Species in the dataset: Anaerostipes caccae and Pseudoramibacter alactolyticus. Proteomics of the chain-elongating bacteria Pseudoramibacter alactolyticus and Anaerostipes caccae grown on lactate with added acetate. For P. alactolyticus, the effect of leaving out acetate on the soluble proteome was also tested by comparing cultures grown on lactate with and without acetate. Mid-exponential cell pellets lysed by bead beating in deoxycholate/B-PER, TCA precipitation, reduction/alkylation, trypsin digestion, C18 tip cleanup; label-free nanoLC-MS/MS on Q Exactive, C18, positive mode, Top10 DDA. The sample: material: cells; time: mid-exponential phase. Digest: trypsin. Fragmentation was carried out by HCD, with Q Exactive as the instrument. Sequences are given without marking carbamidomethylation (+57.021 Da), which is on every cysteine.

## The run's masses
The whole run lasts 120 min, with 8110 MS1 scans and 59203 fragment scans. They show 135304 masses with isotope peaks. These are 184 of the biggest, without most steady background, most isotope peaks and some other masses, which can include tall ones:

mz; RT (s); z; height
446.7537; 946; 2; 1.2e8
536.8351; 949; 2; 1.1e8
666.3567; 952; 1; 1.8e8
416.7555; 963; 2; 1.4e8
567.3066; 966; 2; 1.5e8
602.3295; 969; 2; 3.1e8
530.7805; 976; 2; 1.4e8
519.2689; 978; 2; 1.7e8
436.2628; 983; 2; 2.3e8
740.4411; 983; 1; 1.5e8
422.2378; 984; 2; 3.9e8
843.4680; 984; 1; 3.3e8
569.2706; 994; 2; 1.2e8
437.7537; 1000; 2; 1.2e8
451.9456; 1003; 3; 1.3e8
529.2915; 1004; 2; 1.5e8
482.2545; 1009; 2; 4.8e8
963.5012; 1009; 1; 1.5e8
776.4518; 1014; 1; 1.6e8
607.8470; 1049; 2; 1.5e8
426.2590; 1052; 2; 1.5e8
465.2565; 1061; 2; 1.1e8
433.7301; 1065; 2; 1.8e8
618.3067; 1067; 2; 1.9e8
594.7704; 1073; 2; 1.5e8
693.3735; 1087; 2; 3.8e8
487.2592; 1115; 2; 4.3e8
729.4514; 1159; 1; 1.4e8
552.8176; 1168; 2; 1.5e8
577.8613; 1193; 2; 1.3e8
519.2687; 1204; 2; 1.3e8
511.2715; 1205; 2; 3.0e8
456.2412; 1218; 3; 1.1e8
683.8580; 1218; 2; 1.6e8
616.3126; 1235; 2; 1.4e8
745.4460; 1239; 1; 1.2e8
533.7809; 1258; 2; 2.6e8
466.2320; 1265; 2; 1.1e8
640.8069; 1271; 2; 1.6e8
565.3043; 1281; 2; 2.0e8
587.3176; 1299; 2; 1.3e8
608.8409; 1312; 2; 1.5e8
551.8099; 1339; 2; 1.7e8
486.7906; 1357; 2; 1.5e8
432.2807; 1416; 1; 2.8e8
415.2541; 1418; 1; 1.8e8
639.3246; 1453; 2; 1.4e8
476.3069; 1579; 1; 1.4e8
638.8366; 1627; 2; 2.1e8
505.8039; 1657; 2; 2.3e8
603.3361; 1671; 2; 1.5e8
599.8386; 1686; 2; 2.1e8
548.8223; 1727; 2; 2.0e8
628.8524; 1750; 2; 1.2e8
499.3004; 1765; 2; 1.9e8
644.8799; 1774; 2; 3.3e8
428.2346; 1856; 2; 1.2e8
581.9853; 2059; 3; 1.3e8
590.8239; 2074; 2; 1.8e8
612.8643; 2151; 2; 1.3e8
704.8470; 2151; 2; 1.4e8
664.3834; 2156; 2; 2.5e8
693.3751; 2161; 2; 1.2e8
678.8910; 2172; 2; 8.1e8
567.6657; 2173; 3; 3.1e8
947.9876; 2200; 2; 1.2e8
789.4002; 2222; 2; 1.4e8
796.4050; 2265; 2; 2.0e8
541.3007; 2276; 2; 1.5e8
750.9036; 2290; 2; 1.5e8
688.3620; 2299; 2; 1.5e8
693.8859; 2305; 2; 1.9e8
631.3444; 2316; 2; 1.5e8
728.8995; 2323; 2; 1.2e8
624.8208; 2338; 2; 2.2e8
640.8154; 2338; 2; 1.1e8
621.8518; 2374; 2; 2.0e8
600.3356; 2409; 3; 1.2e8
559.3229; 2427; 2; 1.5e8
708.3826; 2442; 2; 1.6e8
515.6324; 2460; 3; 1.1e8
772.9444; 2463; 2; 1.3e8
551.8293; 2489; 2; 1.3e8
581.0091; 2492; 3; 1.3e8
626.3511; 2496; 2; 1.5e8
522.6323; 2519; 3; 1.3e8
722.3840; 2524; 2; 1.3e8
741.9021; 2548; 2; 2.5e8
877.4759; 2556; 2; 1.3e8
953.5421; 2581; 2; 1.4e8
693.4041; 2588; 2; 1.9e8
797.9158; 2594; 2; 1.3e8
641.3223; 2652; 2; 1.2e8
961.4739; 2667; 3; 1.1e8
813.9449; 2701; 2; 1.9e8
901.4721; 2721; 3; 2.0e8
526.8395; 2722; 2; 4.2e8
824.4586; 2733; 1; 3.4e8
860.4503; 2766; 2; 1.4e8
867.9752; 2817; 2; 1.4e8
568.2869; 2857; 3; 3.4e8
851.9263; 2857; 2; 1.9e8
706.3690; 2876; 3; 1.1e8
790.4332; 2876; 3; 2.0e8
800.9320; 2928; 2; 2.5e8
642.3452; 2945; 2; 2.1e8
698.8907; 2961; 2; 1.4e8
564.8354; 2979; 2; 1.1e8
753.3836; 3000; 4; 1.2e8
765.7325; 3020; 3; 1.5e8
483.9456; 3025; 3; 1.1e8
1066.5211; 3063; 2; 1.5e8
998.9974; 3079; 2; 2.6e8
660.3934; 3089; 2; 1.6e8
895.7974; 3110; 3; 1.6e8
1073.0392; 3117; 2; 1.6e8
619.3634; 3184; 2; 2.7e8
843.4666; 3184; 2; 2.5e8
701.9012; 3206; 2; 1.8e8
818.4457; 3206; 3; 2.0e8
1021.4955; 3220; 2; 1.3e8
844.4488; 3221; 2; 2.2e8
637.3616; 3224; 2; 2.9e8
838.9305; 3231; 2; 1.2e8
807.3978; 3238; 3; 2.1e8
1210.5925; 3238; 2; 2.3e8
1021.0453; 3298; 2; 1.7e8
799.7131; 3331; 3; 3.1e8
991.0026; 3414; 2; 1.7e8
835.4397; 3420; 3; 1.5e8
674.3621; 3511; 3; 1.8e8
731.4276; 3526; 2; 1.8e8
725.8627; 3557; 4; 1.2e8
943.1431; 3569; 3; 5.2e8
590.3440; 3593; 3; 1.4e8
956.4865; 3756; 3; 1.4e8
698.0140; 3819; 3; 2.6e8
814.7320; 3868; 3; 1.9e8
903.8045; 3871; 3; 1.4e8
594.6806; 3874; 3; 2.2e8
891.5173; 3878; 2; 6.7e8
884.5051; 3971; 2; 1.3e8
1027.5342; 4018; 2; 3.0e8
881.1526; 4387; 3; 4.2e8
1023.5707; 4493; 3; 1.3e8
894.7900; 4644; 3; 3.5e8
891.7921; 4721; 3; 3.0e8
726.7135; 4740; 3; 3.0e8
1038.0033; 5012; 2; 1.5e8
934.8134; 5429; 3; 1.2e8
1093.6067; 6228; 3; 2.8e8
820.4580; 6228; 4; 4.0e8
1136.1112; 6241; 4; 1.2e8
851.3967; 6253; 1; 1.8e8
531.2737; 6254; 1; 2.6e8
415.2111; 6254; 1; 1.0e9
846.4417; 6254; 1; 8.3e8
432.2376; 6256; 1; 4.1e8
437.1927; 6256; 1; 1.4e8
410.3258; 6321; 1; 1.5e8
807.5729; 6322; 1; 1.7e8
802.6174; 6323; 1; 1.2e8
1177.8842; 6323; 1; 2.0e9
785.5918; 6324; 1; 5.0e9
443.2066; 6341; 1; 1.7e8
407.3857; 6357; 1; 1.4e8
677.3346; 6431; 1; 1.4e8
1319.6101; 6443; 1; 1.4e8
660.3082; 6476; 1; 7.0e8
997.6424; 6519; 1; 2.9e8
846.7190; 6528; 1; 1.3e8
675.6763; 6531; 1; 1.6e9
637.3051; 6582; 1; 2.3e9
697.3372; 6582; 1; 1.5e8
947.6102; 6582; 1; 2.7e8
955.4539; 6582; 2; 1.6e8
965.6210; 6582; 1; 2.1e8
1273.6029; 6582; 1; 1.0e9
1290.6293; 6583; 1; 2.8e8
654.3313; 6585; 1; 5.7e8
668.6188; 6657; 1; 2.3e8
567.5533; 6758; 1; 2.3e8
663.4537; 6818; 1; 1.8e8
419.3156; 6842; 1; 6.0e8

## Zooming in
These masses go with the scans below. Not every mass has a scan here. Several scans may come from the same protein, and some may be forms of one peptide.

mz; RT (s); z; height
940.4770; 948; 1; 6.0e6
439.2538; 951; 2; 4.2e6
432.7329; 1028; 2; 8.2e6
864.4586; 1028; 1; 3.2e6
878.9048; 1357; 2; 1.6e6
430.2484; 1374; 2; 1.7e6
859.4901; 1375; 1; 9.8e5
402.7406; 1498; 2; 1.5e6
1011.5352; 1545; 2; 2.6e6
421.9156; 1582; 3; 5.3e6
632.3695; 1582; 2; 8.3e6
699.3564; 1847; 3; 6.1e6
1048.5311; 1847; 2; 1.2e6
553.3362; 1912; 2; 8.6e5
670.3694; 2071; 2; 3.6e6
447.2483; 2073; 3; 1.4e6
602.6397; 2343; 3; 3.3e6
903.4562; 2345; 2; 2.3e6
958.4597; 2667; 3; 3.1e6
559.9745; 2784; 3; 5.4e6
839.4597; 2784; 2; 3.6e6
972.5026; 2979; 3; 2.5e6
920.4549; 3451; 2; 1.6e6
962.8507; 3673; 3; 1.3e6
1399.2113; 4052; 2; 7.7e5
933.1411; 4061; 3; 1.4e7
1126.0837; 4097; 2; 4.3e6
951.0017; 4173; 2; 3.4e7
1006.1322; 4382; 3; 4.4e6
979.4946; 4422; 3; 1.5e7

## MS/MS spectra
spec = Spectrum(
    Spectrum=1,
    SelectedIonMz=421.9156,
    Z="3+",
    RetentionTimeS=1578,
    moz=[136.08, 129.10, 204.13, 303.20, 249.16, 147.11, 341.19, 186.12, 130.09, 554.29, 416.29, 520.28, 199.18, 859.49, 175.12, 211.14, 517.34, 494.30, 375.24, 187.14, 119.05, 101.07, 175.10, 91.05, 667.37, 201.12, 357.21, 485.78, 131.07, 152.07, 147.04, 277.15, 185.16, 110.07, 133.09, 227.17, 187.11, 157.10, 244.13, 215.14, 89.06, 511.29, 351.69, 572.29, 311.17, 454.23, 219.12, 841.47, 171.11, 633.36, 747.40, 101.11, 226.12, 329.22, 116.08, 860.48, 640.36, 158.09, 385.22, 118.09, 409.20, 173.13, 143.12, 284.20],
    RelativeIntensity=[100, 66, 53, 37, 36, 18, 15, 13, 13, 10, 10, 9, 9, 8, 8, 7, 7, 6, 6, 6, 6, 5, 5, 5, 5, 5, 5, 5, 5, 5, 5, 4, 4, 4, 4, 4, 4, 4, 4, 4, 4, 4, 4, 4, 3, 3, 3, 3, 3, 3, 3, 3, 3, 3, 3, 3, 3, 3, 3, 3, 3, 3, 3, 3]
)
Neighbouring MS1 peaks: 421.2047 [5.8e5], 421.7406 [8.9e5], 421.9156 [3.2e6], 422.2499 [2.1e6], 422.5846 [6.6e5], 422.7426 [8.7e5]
Ion assignments: 147.11 y1 +K, 204.13 y2 +G, 303.20 y3 +V, 416.29 y4 +L, 517.34 y5 +T, 859.49 y8 +DLN, 494.30 y9^2 +K, 277.15 b2 +YI, 520.28 b4 +KD, 633.36 b5 +L, 747.40 b6 +N, 129.10 y1-H2O, 130.09 y1-NH3, 186.12 y2-H2O, 187.11 y2-NH3, 841.47 y8-H2O, 485.78 y9-NH3^2, 249.16 a2, 157.10 internal VG, 187.14 internal TL-CO, 215.14 internal TL, 244.13 internal KD, 357.21 internal IKD, 101.11 Imm-K, 136.08 Imm-Y
Potential peptides:
1. YIKDLNTLVGK (99%)
Source protein: 4-hydroxy-3-methylbut-2-enyl diphosphate reductase (ispH, E6MGB2)

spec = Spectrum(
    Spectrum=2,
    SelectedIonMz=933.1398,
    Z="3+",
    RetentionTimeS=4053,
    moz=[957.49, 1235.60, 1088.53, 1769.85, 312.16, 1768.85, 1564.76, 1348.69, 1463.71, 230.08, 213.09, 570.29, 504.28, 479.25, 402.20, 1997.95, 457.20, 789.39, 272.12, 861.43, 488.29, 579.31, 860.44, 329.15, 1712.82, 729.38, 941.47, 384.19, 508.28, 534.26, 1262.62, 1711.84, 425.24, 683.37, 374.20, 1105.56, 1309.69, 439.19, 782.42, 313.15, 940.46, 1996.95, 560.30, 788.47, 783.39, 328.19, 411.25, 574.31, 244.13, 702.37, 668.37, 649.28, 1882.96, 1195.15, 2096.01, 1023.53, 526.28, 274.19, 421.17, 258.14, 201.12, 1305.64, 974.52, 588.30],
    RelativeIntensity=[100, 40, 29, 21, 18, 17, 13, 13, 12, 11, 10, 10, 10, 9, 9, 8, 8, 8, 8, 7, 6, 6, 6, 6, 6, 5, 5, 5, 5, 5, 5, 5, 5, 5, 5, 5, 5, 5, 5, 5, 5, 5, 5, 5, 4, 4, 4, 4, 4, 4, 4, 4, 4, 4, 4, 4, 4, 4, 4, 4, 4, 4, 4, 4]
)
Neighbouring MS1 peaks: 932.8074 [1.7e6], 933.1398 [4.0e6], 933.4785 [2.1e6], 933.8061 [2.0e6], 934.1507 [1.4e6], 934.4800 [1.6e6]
Ion assignments: 274.19 y2 +VR, 411.25 y3 +H, 574.31 y4 +Y, 702.37 y5 +Q, 789.39 y6 +S, 860.44 y7 +A, 957.49 y8 +P, 479.25 y8^2, 1088.53 y9 +M, 1235.60 y10 +F, 1348.69 y11 +I, 1463.71 y12 +D, 1564.76 y13 +T, 1711.84 y14 +F, 1768.85 y15 +G, 941.47 y16^2 +I, 1996.95 y17 +D, 2096.01 y18 +V, 588.30 b7, 940.46 y8-NH3, 313.15 b4-H2O, 457.20 b6-H2O, 570.29 b7-H2O, 683.37 b8-H2O, 560.30 a7, 244.13 internal VSG, 258.14 internal SGL, 328.19 internal IVD, 384.19 internal PASQ, 421.17 internal GFTD, 1769.85 y15 isotope, 1997.95 y17 isotope
Potential peptides:
1. SVSGSGLIVDIGFTDIFMPASQYHVR as its M+1 isotope (99%)
Source protein: 4-hydroxy-3-methylbut-2-enyl diphosphate reductase (ispH, E6MGB2)

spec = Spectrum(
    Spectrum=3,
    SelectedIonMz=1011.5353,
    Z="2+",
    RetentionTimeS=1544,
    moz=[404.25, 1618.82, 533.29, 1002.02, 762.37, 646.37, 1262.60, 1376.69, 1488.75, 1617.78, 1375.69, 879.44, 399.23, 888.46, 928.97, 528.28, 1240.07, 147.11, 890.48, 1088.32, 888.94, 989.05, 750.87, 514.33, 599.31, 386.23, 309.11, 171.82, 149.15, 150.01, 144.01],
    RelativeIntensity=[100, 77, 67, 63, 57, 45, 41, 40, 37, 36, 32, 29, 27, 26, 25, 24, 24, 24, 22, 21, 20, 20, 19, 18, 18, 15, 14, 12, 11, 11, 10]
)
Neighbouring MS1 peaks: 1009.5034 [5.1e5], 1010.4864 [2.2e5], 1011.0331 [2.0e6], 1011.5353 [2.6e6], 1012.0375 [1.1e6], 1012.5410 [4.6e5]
Ion assignments: 147.11 y1 +K, 404.25 y4 +GTV, 533.29 y5 +E, 646.37 y6 +L, 399.23 b3 +RLE, 528.28 b4 +E, 599.31 b5 +A, 762.37 b6 +Y, 890.48 b7 +K, 1262.60 b10 +NEE, 1375.69 b11 +I, 1488.75 b12 +L, 879.44 b15-H2O^2, 928.97 b16-H2O^2, 1002.02 precursor-H2O^2, 1376.69 b11 isotope
Potential peptides:
1. RLEEAYKNEEILEGTVK as its M+1 isotope (99%)
Source protein: 4-hydroxy-3-methylbut-2-enyl diphosphate reductase (ispH, E6MGB2)

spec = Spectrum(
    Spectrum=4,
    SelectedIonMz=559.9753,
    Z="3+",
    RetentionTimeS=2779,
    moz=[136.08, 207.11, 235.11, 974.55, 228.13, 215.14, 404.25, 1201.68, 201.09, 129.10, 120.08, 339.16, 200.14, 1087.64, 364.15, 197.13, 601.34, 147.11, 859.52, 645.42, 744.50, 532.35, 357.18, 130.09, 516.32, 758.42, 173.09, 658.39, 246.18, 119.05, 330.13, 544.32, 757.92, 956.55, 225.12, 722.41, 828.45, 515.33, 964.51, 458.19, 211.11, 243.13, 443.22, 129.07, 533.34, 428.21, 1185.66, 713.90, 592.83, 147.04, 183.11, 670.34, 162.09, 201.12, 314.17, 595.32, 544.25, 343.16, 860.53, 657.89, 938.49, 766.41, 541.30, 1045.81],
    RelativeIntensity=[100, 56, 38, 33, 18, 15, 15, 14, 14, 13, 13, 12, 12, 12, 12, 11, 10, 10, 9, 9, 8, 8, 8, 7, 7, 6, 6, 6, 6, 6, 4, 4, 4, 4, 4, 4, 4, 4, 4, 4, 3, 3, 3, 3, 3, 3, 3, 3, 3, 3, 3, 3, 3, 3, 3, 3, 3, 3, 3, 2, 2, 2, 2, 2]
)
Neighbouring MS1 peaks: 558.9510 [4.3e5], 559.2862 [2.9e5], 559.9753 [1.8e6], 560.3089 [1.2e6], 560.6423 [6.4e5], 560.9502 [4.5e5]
Ion assignments: 147.11 y1 +K, 246.18 y2 +V, 404.25 y4 +GT, 532.35 y5 +K, 645.42 y6 +L, 744.50 y7 +V, 859.52 y8 +D, 974.55 y9 +D, 1087.64 y10 +L, 544.32 y10^2, 1201.68 y11 +N, 601.34 y11^2, 657.89 y12^2 +I, 722.41 y13^2 +E, 757.92 y14^2 +A, 235.11 b2 +YA, 364.15 b3 +E, 766.41 b14^2, 129.10 y1-H2O, 130.09 y1-NH3, 956.55 y9-H2O, 592.83 y11-NH3^2, 207.11 a2, 173.09 internal AE-CO, 183.11 internal TV-H2O, 200.14 internal IN-CO, 201.09 internal AE, 201.12 internal TV, 215.14 internal EI-CO, 225.12 internal EI-H2O, 228.13 internal IN, 243.13 internal EI, 314.17 internal AEI, 330.13 internal DDV, 339.16 internal EIN-H2O, 343.16 internal NLD, 357.18 internal EIN, 428.21 internal AEIN, 458.19 internal NLDD, 136.08 Imm-Y, 758.42 y14^2 isotope
Potential peptides:
1. YAEINLDDVLKGTVK (99%)
Source protein: 4-hydroxy-3-methylbut-2-enyl diphosphate reductase (ispH, E6MGB2)

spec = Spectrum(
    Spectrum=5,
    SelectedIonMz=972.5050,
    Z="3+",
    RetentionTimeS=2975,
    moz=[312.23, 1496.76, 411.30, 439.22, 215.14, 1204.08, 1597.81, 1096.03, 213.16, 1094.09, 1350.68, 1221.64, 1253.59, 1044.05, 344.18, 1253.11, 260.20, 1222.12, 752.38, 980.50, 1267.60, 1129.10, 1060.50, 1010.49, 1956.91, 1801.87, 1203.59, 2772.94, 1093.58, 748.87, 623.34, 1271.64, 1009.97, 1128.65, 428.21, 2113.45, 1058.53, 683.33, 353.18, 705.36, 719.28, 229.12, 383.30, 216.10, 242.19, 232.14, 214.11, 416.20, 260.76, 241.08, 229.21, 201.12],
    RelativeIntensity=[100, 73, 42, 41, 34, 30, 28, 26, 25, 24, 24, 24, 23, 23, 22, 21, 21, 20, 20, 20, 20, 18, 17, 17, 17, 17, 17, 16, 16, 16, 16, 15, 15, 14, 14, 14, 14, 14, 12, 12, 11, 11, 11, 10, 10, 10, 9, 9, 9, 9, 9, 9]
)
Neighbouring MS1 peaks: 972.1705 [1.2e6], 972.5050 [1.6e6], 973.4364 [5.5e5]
Ion assignments: 439.22 y3 +YEK, 623.34 y5 +AI, 752.38 y6 +E, 980.50 y8 +DI, 1271.64 y10 +YK, 1496.76 y12 +PQ, 748.87 y12^2, 1597.81 y13 +T, 1801.87 y15 +GF, 1009.97 y17^2 +GC, 1060.50 y18^2 +T, 1096.03 y19^2 +A, 1253.11 y22^2 +VNT, 312.23 b3 +VVL, 411.30 b4 +V, 1350.68 y24-NH3^2, 383.30 a4, 201.12 internal DI-CO, 213.16 internal VL, 216.10 internal NT, 229.12 internal DI
Potential peptides:
1. VVLVVNTATGCGFTPQYKDIEAIYEK (98%)
Source protein: Glutathione peroxidase (HMP0721_0481, E6MEP8)

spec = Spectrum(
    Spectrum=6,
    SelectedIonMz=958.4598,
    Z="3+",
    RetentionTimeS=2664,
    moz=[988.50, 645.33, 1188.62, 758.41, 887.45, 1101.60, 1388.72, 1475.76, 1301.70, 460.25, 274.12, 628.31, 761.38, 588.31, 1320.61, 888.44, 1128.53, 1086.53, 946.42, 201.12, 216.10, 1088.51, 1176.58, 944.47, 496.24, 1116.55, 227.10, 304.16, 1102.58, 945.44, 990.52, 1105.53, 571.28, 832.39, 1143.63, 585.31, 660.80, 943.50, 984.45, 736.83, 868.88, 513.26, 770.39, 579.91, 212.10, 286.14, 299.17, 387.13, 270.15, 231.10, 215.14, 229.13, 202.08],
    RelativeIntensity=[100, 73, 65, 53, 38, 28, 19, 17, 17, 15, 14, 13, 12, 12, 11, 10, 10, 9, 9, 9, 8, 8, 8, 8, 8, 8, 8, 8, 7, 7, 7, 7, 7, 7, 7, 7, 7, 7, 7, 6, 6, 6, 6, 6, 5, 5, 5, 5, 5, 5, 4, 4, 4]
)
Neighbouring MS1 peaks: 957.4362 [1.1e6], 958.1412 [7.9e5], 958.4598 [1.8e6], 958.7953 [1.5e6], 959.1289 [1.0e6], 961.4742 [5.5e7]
Ion assignments: no ion series assigned
Potential peptides: no peptide assigned

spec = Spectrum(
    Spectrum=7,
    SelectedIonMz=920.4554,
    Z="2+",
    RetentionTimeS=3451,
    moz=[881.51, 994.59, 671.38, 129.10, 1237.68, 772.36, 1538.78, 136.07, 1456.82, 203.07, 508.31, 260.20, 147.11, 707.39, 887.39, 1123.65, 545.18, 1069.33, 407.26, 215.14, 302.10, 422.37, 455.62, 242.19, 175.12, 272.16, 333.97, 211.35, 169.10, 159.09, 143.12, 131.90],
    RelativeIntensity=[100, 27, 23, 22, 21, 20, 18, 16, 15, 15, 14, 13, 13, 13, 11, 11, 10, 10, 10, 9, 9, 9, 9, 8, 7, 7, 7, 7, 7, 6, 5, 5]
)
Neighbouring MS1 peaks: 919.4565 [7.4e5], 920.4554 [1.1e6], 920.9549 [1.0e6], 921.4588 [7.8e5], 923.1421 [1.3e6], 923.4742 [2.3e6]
Ion assignments: 147.11 y1 +K, 260.20 y2 +L, 407.26 y3 +F, 508.31 y4 +T, 671.38 y5 +Y, 881.51 y7 +PI, 994.59 y8 +L, 1123.65 y9 +E, 1237.68 y10 +N, 1538.78 y13 +N(+0.98)GE, 203.07 b2 +SD, 129.10 y1-H2O, 242.19 y2-H2O, 302.10 internal N(+0.98)GE, 136.07 Imm-Y
Potential peptides:
1. SDVN(+0.98)GENELPIYTFLK (90%)
Source protein: Glutathione peroxidase (HMP0721_0481, E6MEP8)

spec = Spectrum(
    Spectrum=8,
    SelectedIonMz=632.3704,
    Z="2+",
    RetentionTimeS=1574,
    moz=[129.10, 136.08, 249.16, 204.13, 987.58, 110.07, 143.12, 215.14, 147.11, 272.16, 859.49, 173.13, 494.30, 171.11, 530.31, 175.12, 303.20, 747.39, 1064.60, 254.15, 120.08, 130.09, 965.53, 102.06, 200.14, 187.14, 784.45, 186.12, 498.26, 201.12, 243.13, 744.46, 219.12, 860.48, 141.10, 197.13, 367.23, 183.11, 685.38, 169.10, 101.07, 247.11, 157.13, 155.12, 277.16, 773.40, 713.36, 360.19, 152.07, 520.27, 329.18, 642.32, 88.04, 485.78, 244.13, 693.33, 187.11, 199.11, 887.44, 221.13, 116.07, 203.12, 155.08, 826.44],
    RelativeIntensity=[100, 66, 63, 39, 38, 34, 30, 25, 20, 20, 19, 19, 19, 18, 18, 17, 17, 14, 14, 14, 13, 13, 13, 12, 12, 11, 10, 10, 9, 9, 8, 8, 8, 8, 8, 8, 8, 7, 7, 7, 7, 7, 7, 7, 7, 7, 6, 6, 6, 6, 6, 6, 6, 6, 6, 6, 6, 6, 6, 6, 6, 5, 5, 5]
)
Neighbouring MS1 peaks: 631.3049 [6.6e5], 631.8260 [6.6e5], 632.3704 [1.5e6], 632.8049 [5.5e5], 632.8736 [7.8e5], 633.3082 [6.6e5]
Same neutral mass as scan 1, in a different charge state and at about the same time. Recurring here: that scan's b2, b4, b6, y1, y2, y3, y8 and y9^2.
Ion assignments: 147.11 y1 +K, 204.13 y2 +G, 303.20 y3 +V, 744.46 y7, 859.49 y8 +D, 987.58 y9 +K, 494.30 y9^2, 277.16 b2 +YI, 520.27 b4 +KD, 747.39 b6 +LN, 129.10 y1-H2O, 130.09 y1-NH3, 186.12 y2-H2O, 187.11 y2-NH3, 485.78 y9-NH3^2, 249.16 a2, 329.18 internal LNT, 88.04 Imm-D, 136.08 Imm-Y
Potential peptides:
1. YIKDLNTLVGK (99%)
Source protein: 4-hydroxy-3-methylbut-2-enyl diphosphate reductase (ispH, E6MGB2)

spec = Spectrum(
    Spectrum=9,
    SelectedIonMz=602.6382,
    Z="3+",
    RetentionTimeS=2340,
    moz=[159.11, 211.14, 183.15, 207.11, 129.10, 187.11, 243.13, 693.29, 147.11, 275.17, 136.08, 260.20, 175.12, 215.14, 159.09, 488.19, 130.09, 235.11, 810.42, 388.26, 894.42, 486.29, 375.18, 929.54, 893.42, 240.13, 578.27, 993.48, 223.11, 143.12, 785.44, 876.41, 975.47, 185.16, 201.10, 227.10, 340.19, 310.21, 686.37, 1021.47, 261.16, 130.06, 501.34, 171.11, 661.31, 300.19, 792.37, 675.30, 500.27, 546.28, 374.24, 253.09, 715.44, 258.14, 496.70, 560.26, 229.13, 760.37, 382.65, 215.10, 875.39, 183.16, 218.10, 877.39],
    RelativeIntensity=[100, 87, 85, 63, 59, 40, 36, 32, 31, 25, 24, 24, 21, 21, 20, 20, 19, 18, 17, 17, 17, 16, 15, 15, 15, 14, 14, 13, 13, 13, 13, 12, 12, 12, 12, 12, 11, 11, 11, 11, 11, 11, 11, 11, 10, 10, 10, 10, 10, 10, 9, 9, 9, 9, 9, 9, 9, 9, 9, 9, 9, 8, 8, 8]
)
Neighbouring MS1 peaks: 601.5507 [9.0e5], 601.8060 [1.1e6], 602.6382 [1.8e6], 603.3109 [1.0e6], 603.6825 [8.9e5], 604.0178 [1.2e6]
Ion assignments: 147.11 y1 +K, 275.17 y3 +GA, 388.26 y4 +I, 501.34 y5 +I, 715.44 y7 +DV, 929.54 y9 +DV, 810.42 y15^2, 382.65 b6^2, 877.39 b7 +I, 496.70 b8^2 +D, 129.10 y1-H2O, 130.09 y1-NH3, 258.14 y3-NH3, 159.09 Imm-W
Potential peptides:
1. WMHDHGIDVDVIIGAK (99%)
Source protein: Ferredoxin--NADP+ reductase, subunit alpha (HMP0721_2092, E6MJA7)

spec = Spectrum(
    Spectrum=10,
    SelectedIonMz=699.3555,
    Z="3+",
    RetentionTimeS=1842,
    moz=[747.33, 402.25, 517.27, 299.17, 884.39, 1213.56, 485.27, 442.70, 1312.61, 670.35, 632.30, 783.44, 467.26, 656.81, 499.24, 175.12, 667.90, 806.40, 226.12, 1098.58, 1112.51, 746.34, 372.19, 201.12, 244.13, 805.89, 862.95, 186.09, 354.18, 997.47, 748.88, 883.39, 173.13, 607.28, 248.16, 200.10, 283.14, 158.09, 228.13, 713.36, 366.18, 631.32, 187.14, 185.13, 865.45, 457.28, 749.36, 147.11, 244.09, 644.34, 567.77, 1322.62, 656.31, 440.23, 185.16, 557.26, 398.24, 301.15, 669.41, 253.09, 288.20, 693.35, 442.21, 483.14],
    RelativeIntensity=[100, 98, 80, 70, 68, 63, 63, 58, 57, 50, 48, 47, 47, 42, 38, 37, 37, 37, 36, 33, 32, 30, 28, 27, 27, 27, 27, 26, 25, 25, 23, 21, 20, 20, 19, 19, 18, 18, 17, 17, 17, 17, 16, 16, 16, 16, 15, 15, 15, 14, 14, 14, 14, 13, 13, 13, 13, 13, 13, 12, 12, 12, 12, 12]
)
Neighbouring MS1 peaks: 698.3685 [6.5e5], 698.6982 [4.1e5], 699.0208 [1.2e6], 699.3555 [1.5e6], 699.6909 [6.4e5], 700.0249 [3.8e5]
Ion assignments: 175.12 y1 +R, 402.25 y4 +GAV, 517.27 y5 +N(+0.98), 632.30 y6 +D, 747.33 y7 +D, 884.39 y8 +H, 442.70 y8^2, 997.47 y9 +L, 499.24 y9^2, 1112.51 y10 +D, 1213.56 y11 +T, 607.28 y11^2, 1312.61 y12 +V, 656.81 y12^2, 713.36 y13^2 +I, 748.88 y14^2 +A, 805.89 y15^2 +N, 244.09 b3 +AGD, 372.19 b4 +K, 485.27 b5 +I, 670.35 b7 +NA, 783.44 b8 +I, 1098.58 b11 +VTD, 158.09 y1-NH3, 354.18 b4-H2O, 467.26 b5-H2O, 457.28 a5, 693.35 precursor-NH3^3, 173.13 internal VT-CO, 185.13 internal AI, 186.09 internal NA, 201.12 internal VT, 228.13 internal IN, 244.13 internal DK, 253.09 internal HD, 299.17 internal INA, 301.15 internal GDK, 366.18 internal DLH, 398.24 internal NAIV, 806.40 y15^2 isotope
Potential peptides:
1. AGDKINAIVTDLHDDN(+0.98)GAVR as its M+1 isotope (90%)
Source protein: 4-hydroxy-3-methylbut-2-enyl diphosphate reductase (ispH, E6MGB2)

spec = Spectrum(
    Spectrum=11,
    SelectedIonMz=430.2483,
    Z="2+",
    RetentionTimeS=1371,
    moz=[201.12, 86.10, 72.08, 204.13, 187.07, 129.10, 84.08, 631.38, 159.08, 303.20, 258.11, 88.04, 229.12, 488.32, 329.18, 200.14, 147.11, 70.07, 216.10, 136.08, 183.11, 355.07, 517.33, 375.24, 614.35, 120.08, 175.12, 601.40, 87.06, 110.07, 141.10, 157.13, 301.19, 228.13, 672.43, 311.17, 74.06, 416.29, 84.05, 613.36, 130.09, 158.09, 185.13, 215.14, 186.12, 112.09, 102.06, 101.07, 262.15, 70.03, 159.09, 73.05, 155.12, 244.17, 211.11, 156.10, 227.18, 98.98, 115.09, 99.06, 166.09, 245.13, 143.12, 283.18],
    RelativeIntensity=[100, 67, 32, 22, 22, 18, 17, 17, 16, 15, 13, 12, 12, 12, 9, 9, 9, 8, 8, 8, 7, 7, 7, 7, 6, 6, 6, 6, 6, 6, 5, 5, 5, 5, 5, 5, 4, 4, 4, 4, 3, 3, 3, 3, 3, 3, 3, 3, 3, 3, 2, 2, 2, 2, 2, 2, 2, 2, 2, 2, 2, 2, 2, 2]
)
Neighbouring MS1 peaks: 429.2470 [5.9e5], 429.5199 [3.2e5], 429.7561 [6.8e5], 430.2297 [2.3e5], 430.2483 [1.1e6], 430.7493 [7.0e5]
Relative to scan 1, this peptide measures about 404.24 Da lighter. Shared peaks include that scan's y1, y2, y3, y4 and y5. Moved by the same mass: scan 1's b5 to 229.12 (b2 here).
Ion assignments: 147.11 y1 +K, 204.13 y2 +G, 303.20 y3 +V, 416.29 y4 +L, 517.33 y5 +T, 631.38 y6 +N, 229.12 b2 +DL, 129.10 y1-H2O, 130.09 y1-NH3, 186.12 y2-H2O, 613.36 y6-H2O, 614.35 y6-NH3, 211.11 b2-H2O, 88.04 a1, 201.12 a2, 200.14 internal LN-CO, 215.14 internal TL, 216.10 internal NT, 228.13 internal LN, 311.17 internal LNT-H2O, 329.18 internal LNT, 72.08 Imm-V, 74.06 Imm-T, 84.08 Imm-K-NH3, 86.10 Imm-L/I, 87.06 Imm-N
Potential peptides:
1. DLNTLVGK (95%)
Source protein: 4-hydroxy-3-methylbut-2-enyl diphosphate reductase (ispH, E6MGB2)

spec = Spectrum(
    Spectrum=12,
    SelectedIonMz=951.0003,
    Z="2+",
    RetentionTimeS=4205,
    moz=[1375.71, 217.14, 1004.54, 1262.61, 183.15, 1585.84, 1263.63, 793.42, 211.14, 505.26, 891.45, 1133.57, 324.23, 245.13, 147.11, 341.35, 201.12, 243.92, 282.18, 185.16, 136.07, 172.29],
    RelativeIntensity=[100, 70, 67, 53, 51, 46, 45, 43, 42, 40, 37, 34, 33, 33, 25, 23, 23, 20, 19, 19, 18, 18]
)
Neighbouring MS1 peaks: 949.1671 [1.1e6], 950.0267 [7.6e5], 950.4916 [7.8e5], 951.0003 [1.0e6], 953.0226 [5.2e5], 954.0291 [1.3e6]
Ion assignments: no ion series assigned
Potential peptides: none found

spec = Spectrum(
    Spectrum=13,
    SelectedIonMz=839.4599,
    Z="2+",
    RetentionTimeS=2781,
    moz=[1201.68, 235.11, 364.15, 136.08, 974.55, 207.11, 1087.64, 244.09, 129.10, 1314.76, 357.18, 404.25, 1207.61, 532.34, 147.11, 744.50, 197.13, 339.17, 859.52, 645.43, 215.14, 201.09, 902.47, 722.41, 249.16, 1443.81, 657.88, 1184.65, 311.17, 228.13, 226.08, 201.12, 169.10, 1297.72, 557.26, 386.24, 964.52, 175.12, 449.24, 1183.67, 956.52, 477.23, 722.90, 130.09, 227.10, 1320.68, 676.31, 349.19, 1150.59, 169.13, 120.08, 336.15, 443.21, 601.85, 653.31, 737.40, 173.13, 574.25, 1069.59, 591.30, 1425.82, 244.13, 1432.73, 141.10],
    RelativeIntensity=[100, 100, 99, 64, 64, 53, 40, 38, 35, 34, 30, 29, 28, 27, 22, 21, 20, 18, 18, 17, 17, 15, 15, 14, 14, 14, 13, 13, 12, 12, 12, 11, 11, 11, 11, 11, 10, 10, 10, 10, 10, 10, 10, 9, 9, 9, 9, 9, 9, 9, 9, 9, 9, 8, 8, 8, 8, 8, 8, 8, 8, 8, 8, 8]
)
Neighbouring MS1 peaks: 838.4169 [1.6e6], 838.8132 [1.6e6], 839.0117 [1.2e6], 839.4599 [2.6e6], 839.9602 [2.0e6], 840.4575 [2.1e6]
The same neutral mass as scan 4, in a different charge state and at about the same time. The peaks in common include scan 4's y6, y7, y8, y9, y10, y11, y12^2 and y13^2.
Ion assignments: 147.11 y1 +K, 404.25 y4 +GTV, 532.34 y5 +K, 645.43 y6 +L, 744.50 y7 +V, 859.52 y8 +D, 974.55 y9 +D, 1087.64 y10 +L, 1201.68 y11 +N, 1314.76 y12 +I, 657.88 y12^2, 1443.81 y13 +E, 722.41 y13^2, 235.11 b2 +YA, 364.15 b3 +E, 477.23 b4 +I, 1432.73 b13, 129.10 y1-H2O, 130.09 y1-NH3, 386.24 y4-H2O, 1183.67 y11-H2O, 1184.65 y11-NH3, 574.25 b5-NH3, 207.11 a2, 336.15 a3, 449.24 a4, 173.13 internal TV-CO, 201.09 internal AE, 201.12 internal TV, 228.13 internal IN, 339.17 internal EIN-H2O, 357.18 internal EIN, 443.21 internal LDDV, 136.08 Imm-Y
Potential peptides:
1. YAEINLDDVLKGTVK (99%)
Source protein: 4-hydroxy-3-methylbut-2-enyl diphosphate reductase (ispH, E6MGB2)

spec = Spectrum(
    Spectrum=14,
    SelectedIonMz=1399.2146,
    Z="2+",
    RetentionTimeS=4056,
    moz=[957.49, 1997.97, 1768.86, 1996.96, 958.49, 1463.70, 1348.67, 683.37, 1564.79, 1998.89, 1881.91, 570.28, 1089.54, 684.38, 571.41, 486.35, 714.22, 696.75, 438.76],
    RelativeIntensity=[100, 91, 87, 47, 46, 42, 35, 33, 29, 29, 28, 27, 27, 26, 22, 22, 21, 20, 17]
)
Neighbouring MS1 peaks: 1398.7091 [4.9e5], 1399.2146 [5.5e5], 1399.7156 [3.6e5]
Ion assignments: 957.49 y8, 1348.67 y11 +IFM, 1463.70 y12 +D, 1768.86 y15 +GFT, 1881.91 y16 +I, 1996.96 y17 +D, 570.28 b7-H2O, 683.37 b8-H2O, 1997.97 y17 isotope
Potential peptides:
1. SVSGSGLIVDIGFTDIFMPASQYHVR as its M+1 isotope (60%)
Source protein: 4-hydroxy-3-methylbut-2-enyl diphosphate reductase (ispH, E6MGB2), if the peptide is right

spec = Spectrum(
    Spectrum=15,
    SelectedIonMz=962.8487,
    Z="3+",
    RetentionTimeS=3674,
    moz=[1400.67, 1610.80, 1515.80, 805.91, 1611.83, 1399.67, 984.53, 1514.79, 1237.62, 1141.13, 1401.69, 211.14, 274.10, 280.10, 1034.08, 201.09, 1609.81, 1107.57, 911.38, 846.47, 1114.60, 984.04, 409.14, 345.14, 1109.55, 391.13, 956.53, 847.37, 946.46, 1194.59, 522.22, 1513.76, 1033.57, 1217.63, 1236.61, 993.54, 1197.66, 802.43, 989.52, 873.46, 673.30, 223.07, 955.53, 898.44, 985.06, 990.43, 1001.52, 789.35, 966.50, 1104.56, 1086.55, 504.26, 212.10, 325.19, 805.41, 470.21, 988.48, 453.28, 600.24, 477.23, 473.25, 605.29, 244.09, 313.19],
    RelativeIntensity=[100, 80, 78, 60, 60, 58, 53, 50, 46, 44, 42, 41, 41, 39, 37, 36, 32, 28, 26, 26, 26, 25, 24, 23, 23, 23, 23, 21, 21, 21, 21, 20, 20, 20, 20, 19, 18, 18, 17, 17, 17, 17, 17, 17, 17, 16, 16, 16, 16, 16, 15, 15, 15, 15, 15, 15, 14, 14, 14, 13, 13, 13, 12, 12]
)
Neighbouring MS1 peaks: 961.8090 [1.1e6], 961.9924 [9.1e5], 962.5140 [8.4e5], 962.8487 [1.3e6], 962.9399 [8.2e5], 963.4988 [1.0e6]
Ion assignments: 989.52 y8, 1514.79 y13, 955.53 y17^2, 984.04 y18^2 +G, 1033.57 y19^2 +V, 274.10 b3 +TGD, 345.14 b4 +A, 605.29 b6 +FL, 1034.08 y19^2 isotope, 1515.80 y13 isotope
Potential peptides:
1. TGDAFLDVVGPLGKPSELVEKDLDELK as its M+2 isotope (90%)
Source protein: Ferredoxin--NADP+ reductase, subunit alpha (HMP0721_2092, E6MJA7)

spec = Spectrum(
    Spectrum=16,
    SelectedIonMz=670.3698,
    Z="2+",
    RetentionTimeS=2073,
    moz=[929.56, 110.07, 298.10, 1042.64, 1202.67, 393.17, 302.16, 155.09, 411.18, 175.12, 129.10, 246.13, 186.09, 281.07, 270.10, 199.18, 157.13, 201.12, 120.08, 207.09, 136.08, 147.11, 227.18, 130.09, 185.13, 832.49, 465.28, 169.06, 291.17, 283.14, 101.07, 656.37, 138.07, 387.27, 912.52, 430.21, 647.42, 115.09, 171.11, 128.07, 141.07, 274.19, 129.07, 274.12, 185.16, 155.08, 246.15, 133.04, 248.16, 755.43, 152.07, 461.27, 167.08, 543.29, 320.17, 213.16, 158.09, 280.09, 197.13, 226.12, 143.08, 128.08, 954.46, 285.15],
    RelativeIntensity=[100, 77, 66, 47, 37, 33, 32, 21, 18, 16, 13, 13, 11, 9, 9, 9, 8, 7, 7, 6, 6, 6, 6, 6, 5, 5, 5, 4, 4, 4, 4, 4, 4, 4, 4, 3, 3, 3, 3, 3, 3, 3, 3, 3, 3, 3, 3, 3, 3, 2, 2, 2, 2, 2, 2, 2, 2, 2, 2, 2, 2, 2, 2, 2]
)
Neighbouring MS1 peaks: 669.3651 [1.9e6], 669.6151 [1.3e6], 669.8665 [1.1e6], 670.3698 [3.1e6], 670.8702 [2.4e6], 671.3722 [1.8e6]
Ion assignments: 175.12 y1 +R, 274.19 y2 +V, 387.27 y3 +I, 647.42 y5 +FL, 929.56 y8 +PGQ, 465.28 y8^2, 1042.64 y9 +L, 1202.67 y10 +C, 298.10 b2 +HC, 411.18 b3 +L, 158.09 y1-NH3, 280.09 b2-H2O, 393.17 b3-H2O, 270.10 a2, 155.08 internal PG, 185.16 internal IV-CO, 186.09 internal GQ, 199.18 internal LI-CO, 213.16 internal IV, 227.18 internal LI, 246.13 internal CL-CO, 274.12 internal CL, 283.14 internal PGQ, 430.21 internal PGQF, 543.29 internal PGQFL, 101.07 Imm-Q, 110.07 Imm-H, 120.08 Imm-F, 133.04 Imm-C(cam)
Potential peptides:
1. HCLPGQFLIVR (99%)
Source protein: Ferredoxin--NADP+ reductase, subunit alpha (HMP0721_2092, E6MJA7)

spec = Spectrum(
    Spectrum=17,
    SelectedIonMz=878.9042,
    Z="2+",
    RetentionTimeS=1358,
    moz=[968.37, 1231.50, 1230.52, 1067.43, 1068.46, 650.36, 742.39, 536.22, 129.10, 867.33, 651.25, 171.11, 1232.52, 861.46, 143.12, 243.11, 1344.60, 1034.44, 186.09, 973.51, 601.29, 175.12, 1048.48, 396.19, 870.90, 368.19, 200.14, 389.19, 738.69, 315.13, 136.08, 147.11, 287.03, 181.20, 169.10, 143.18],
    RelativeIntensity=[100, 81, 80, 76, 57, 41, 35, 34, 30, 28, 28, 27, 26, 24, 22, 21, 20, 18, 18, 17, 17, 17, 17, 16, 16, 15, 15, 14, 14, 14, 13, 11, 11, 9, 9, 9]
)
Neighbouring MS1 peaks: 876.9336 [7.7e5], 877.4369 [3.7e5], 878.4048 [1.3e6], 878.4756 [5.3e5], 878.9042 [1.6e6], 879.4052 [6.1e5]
Ion assignments: 175.12 y1 +R, 536.22 y5, 651.25 y6 +D, 867.33 y8 +TD, 968.37 y9 +T, 1067.43 y10 +V, 1230.52 y11 +Y, 171.11 b2 +AV, 396.19 b5-NH3, 143.12 a2, 243.11 internal AGN, 136.08 Imm-Y
Potential peptides:
1. AVAGNLYVTTDDGSCGR as its M+1 isotope (98%)
Source protein: Ferredoxin--NADP+ reductase, subunit alpha (HMP0721_2092, E6MJA7)

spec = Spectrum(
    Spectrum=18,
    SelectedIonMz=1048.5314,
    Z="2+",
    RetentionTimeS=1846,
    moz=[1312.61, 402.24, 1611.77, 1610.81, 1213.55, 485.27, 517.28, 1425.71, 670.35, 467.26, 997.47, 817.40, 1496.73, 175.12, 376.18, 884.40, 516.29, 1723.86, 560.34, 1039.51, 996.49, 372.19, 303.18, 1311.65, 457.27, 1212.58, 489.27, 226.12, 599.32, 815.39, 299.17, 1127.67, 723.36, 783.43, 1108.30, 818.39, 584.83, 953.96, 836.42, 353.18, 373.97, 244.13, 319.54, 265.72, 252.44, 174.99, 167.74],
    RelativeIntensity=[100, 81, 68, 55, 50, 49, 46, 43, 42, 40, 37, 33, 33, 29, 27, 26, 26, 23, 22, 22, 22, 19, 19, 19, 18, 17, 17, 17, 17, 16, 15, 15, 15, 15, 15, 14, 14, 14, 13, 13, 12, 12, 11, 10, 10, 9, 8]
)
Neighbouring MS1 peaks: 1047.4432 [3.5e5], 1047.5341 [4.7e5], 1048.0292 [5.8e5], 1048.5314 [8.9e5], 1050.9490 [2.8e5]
Ion assignments: 175.12 y1 +R, 402.24 y4 +GAV, 517.28 y5 +N(+0.98), 884.40 y8 +HDD, 997.47 y9 +L, 1213.55 y11 +TD, 1312.61 y12 +V, 1425.71 y13 +I, 1496.73 y14 +A, 1723.86 y16 +IN, 372.19 b4, 485.27 b5 +I, 599.32 b6 +N, 670.35 b7 +A, 783.43 b8 +I, 467.26 b5-H2O, 1039.51 precursor-NH3^2, 244.13 internal DK, 299.17 internal INA
Potential peptides:
1. AGDKINAIVTDLHDDN(+0.98)GAVR as its M+1 isotope (90%)
Source protein: 4-hydroxy-3-methylbut-2-enyl diphosphate reductase (ispH, E6MGB2)

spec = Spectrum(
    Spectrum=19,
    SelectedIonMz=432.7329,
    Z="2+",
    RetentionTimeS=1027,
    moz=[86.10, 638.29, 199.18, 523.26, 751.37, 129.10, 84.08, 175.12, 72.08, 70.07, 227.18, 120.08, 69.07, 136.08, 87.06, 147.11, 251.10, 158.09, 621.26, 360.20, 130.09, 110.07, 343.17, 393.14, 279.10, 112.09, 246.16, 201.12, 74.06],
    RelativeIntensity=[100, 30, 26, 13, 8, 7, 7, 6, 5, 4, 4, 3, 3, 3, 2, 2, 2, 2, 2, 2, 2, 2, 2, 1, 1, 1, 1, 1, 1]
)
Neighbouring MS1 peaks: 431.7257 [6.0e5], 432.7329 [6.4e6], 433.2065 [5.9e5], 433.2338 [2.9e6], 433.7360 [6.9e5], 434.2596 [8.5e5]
Ion assignments: 175.12 y1 +R, 246.16 y2 +A, 360.20 y3 +N, 523.26 y4 +Y, 638.29 y5 +D, 751.37 y6 +I, 227.18 b2 +II, 158.09 y1-NH3, 343.17 y3-NH3, 621.26 y5-NH3, 199.18 a2, 251.10 internal DY-CO, 279.10 internal DY, 393.14 internal DYN, 86.10 Imm-L/I, 87.06 Imm-N, 112.09 Imm-R-NH3, 136.08 Imm-Y
Potential peptides:
1. IIDYNAR (99%)
Source protein: 4-hydroxy-3-methylbut-2-enyl diphosphate reductase (ispH, E6MGB2)

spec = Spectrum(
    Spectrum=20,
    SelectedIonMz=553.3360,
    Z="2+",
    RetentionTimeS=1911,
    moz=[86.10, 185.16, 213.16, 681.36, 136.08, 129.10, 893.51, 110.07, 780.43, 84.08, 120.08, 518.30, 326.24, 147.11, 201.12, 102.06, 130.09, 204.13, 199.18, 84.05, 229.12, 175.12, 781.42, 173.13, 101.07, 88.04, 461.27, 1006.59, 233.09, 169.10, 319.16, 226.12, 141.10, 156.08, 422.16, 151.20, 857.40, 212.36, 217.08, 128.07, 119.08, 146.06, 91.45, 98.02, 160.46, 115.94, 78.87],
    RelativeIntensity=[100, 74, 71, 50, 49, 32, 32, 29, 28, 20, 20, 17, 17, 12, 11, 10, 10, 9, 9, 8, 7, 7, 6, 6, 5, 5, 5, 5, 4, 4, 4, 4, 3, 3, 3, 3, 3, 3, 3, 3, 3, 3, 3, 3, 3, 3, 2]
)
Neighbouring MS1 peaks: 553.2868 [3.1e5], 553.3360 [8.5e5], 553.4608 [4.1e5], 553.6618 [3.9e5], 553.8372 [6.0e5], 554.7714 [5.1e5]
Ion assignments: 147.11 y1 +K, 461.27 y5, 518.30 y6 +G, 681.36 y7 +Y, 780.43 y8 +V, 893.51 y9 +L, 1006.59 y10 +L, 213.16 b2 +VL, 326.24 b3 +L, 129.10 y1-H2O, 130.09 y1-NH3, 185.16 a2, 173.13 internal SI-CO, 201.12 internal SI, 84.08 Imm-K-NH3, 86.10 Imm-L/I, 136.08 Imm-Y
Potential peptides:
1. VLLVYGGGSIK (99%)
Source protein: Alcohol dehydrogenase, iron-dependent (ANACAC_01371, B0MCS9, Anaerostipes caccae)

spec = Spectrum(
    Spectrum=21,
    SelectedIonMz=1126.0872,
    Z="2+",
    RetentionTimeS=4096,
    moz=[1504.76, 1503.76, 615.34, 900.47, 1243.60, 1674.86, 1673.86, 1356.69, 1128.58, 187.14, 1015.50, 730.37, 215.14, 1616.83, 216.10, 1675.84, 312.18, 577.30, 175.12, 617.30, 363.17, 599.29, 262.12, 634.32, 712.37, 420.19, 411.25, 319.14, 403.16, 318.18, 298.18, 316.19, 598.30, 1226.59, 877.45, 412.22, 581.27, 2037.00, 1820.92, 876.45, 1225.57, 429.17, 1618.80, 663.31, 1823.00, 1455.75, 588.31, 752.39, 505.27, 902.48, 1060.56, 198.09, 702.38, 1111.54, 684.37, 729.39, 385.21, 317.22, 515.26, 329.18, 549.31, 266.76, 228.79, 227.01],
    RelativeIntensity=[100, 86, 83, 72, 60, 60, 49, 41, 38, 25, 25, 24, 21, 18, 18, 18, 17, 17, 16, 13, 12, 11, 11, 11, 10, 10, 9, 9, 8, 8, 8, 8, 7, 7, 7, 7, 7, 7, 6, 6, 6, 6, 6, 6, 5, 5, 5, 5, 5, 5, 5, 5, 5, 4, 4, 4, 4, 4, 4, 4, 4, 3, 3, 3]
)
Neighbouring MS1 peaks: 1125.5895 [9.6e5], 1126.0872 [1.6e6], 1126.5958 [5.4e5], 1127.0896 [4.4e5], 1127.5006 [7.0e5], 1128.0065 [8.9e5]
Ion assignments: 175.12 y1 +R, 312.18 y2 +H, 411.25 y3 +V, 615.34 y5 +GF, 730.37 y6 +D, 900.47 y8 +GI, 1015.50 y9 +D, 1128.58 y10 +L, 1243.60 y11 +D, 1356.69 y12 +I, 1503.76 y13 +F, 752.39 y13^2, 1616.83 y14 +I, 1673.86 y15 +G, 1820.92 y16 +F, 215.14 b2 +TI, 316.19 b3 +T, 577.30 b5 +NF, 634.32 b6 +G, 598.30 y5-NH3, 1111.54 y10-NH3, 1226.59 y11-NH3, 298.18 b3-H2O, 412.22 b4-H2O, 617.30 b6-NH3, 729.39 b7-H2O, 876.45 b8-H2O, 877.45 b8-NH3, 1618.80 b15-NH3, 1674.86 b16-H2O, 1675.84 b16-NH3, 187.14 a2, 198.09 internal TN-H2O, 216.10 internal TN, 262.12 internal NF, 318.18 internal FGI, 319.14 internal NFG, 329.18 internal ITN, 363.17 internal TNF, 420.19 internal TNFG, 1504.76 y13 isotope
Potential peptides:
1. TITNFGIFIDLDGIDGFVHR as its M+1 isotope (99%)
Source protein: 4-hydroxy-3-methylbut-2-enyl diphosphate reductase (ispH, E6MGB2)

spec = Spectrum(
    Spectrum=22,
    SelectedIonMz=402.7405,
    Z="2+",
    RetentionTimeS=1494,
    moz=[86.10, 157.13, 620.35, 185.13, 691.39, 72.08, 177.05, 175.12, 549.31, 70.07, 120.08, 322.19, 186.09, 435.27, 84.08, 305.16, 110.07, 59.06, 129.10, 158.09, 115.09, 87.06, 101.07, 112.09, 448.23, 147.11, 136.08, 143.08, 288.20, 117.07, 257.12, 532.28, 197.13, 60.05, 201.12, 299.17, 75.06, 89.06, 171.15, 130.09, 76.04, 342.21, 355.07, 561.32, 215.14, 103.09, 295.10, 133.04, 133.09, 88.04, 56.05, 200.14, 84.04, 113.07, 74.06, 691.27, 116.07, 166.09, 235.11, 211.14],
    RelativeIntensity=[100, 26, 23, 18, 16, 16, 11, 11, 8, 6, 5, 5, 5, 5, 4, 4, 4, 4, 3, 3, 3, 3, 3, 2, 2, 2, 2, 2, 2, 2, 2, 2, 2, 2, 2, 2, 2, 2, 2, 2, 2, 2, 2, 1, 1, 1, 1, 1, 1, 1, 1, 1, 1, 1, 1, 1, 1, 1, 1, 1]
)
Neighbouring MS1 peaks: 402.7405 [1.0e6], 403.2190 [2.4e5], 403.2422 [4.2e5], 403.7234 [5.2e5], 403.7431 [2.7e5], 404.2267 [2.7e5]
Ion assignments: 175.12 y1 +R, 322.19 y2 +F, 435.27 y3 +I, 549.31 y4 +N, 620.35 y5 +A, 691.39 y6 +A, 185.13 b2 +LA, 158.09 y1-NH3, 305.16 y2-NH3, 532.28 y4-NH3, 157.13 a2, 115.09 internal AA-CO, 143.08 internal AA, 186.09 internal AN, 257.12 internal AAN, 299.17 internal ANI, 86.10 Imm-L/I, 87.06 Imm-N, 112.09 Imm-R-NH3, 120.08 Imm-F
Potential peptides:
1. LAANIFR (99%)
Source protein: Ferredoxin--NADP+ reductase, subunit alpha (HMP0721_2092, E6MJA7)

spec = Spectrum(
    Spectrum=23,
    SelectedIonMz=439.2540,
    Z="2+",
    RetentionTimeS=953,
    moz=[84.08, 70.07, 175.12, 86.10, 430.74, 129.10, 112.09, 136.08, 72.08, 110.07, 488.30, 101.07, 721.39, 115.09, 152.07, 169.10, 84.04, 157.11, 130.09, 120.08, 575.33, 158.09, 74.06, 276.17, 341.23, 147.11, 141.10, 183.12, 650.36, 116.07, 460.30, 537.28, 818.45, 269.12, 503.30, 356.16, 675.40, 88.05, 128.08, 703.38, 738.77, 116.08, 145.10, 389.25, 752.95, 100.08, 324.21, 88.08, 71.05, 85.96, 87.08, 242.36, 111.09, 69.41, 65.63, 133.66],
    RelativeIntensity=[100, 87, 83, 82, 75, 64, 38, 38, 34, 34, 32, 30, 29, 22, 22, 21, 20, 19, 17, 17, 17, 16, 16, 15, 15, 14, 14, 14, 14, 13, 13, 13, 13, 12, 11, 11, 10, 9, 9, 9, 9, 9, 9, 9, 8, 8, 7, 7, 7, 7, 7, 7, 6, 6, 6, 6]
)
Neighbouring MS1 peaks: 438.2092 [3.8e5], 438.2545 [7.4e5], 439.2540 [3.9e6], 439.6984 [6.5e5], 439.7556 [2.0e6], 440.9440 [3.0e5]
Ion assignments: 175.12 y1 +R, 537.28 y4 +FSQ, 650.36 y5 +I, 721.39 y6 +A, 341.23 b3 +RAI, 488.30 b4 +F, 575.33 b5 +S, 703.38 b6 +Q, 157.11 y1-H2O, 158.09 y1-NH3, 324.21 b3-NH3, 460.30 a4, 430.74 precursor-NH3^2, 84.04 Imm-Q-NH3, 86.10 Imm-L/I, 101.07 Imm-Q, 112.09 Imm-R-NH3, 120.08 Imm-F
Potential peptides:
1. RAIFSQR (99%)
Source protein: 4-hydroxy-3-methylbut-2-enyl diphosphate reductase (ispH, E6MGB2)

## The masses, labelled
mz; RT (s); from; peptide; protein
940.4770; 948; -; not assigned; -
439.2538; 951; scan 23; RAIFSQR; ispH
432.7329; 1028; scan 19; IIDYNAR; ispH
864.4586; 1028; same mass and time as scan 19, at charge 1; IIDYNAR; ispH
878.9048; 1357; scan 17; AVAGNLYVTTDDGSCGR as its M+1 isotope; Ferredoxin--NADP+ reductase, subunit alpha (E6MJA7)
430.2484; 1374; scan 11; DLNTLVGK; ispH
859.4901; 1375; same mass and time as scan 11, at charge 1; DLNTLVGK; ispH
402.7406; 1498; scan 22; LAANIFR; Ferredoxin--NADP+ reductase, subunit alpha (E6MJA7)
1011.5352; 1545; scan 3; RLEEAYKNEEILEGTVK as its M+1 isotope; ispH
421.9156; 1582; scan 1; YIKDLNTLVGK; ispH
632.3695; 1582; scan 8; YIKDLNTLVGK; ispH
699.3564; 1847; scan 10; AGDKINAIVTDLHDDN(+0.98)GAVR as its M+1 isotope; ispH
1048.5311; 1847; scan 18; AGDKINAIVTDLHDDN(+0.98)GAVR as its M+1 isotope; ispH
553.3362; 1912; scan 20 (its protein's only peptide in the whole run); VLLVYGGGSIK; Alcohol dehydrogenase, iron-dependent (B0MCS9) (rests on one peptide)
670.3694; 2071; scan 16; HCLPGQFLIVR; Ferredoxin--NADP+ reductase, subunit alpha (E6MJA7)
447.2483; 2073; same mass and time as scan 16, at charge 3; HCLPGQFLIVR; Ferredoxin--NADP+ reductase, subunit alpha (E6MJA7)
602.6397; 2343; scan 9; WMHDHGIDVDVIIGAK; Ferredoxin--NADP+ reductase, subunit alpha (E6MJA7)
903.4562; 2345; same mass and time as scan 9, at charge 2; WMHDHGIDVDVIIGAK; Ferredoxin--NADP+ reductase, subunit alpha (E6MJA7)
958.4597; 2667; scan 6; not assigned; -
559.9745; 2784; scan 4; YAEINLDDVLKGTVK; ispH
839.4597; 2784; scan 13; YAEINLDDVLKGTVK; ispH
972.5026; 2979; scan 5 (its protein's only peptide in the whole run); VVLVVNTATGCGFTPQYKDIEAIYEK; Glutathione peroxidase (E6MEP8) (rests on one peptide)
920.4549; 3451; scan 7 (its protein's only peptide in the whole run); SDVN(+0.98)GENELPIYTFLK; Glutathione peroxidase (E6MEP8) (rests on one peptide)
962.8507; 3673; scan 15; TGDAFLDVVGPLGKPSELVEKDLDELK as its M+2 isotope; Ferredoxin--NADP+ reductase, subunit alpha (E6MJA7)
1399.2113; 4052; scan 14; SVSGSGLIVDIGFTDIFMPASQYHVR as its M+1 isotope (uncertain); ispH, if the peptide is right
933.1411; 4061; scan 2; SVSGSGLIVDIGFTDIFMPASQYHVR as its M+1 isotope; ispH
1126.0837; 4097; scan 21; TITNFGIFIDLDGIDGFVHR as its M+1 isotope; ispH
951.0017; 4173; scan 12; not assigned; -
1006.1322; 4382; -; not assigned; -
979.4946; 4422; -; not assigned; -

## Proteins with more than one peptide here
- Scans 1, 2, 3, 4, 8, 10, 11, 13, 18, 19, 21 and 23: 9 peptides of 4-hydroxy-3-methylbut-2-enyl diphosphate reductase (ispH, E6MGB2). These scans cover residues 359-378, 392-445, 451-457, 460-466 and 488-522 of its 728 residues. Scan 14 may belong here too.
- Scans 5 and 7: 2 peptides of Glutathione peroxidase (HMP0721_0481, E6MEP8). These scans cover residues 45-70 and 115-130 of its 200 residues.
- Scans 9, 15, 16, 17 and 22: 5 peptides of Ferredoxin--NADP+ reductase, subunit alpha (HMP0721_2092, E6MJA7). These scans cover residues 10-16, 27-37, 78-104, 126-141 and 154-170 of its 295 residues.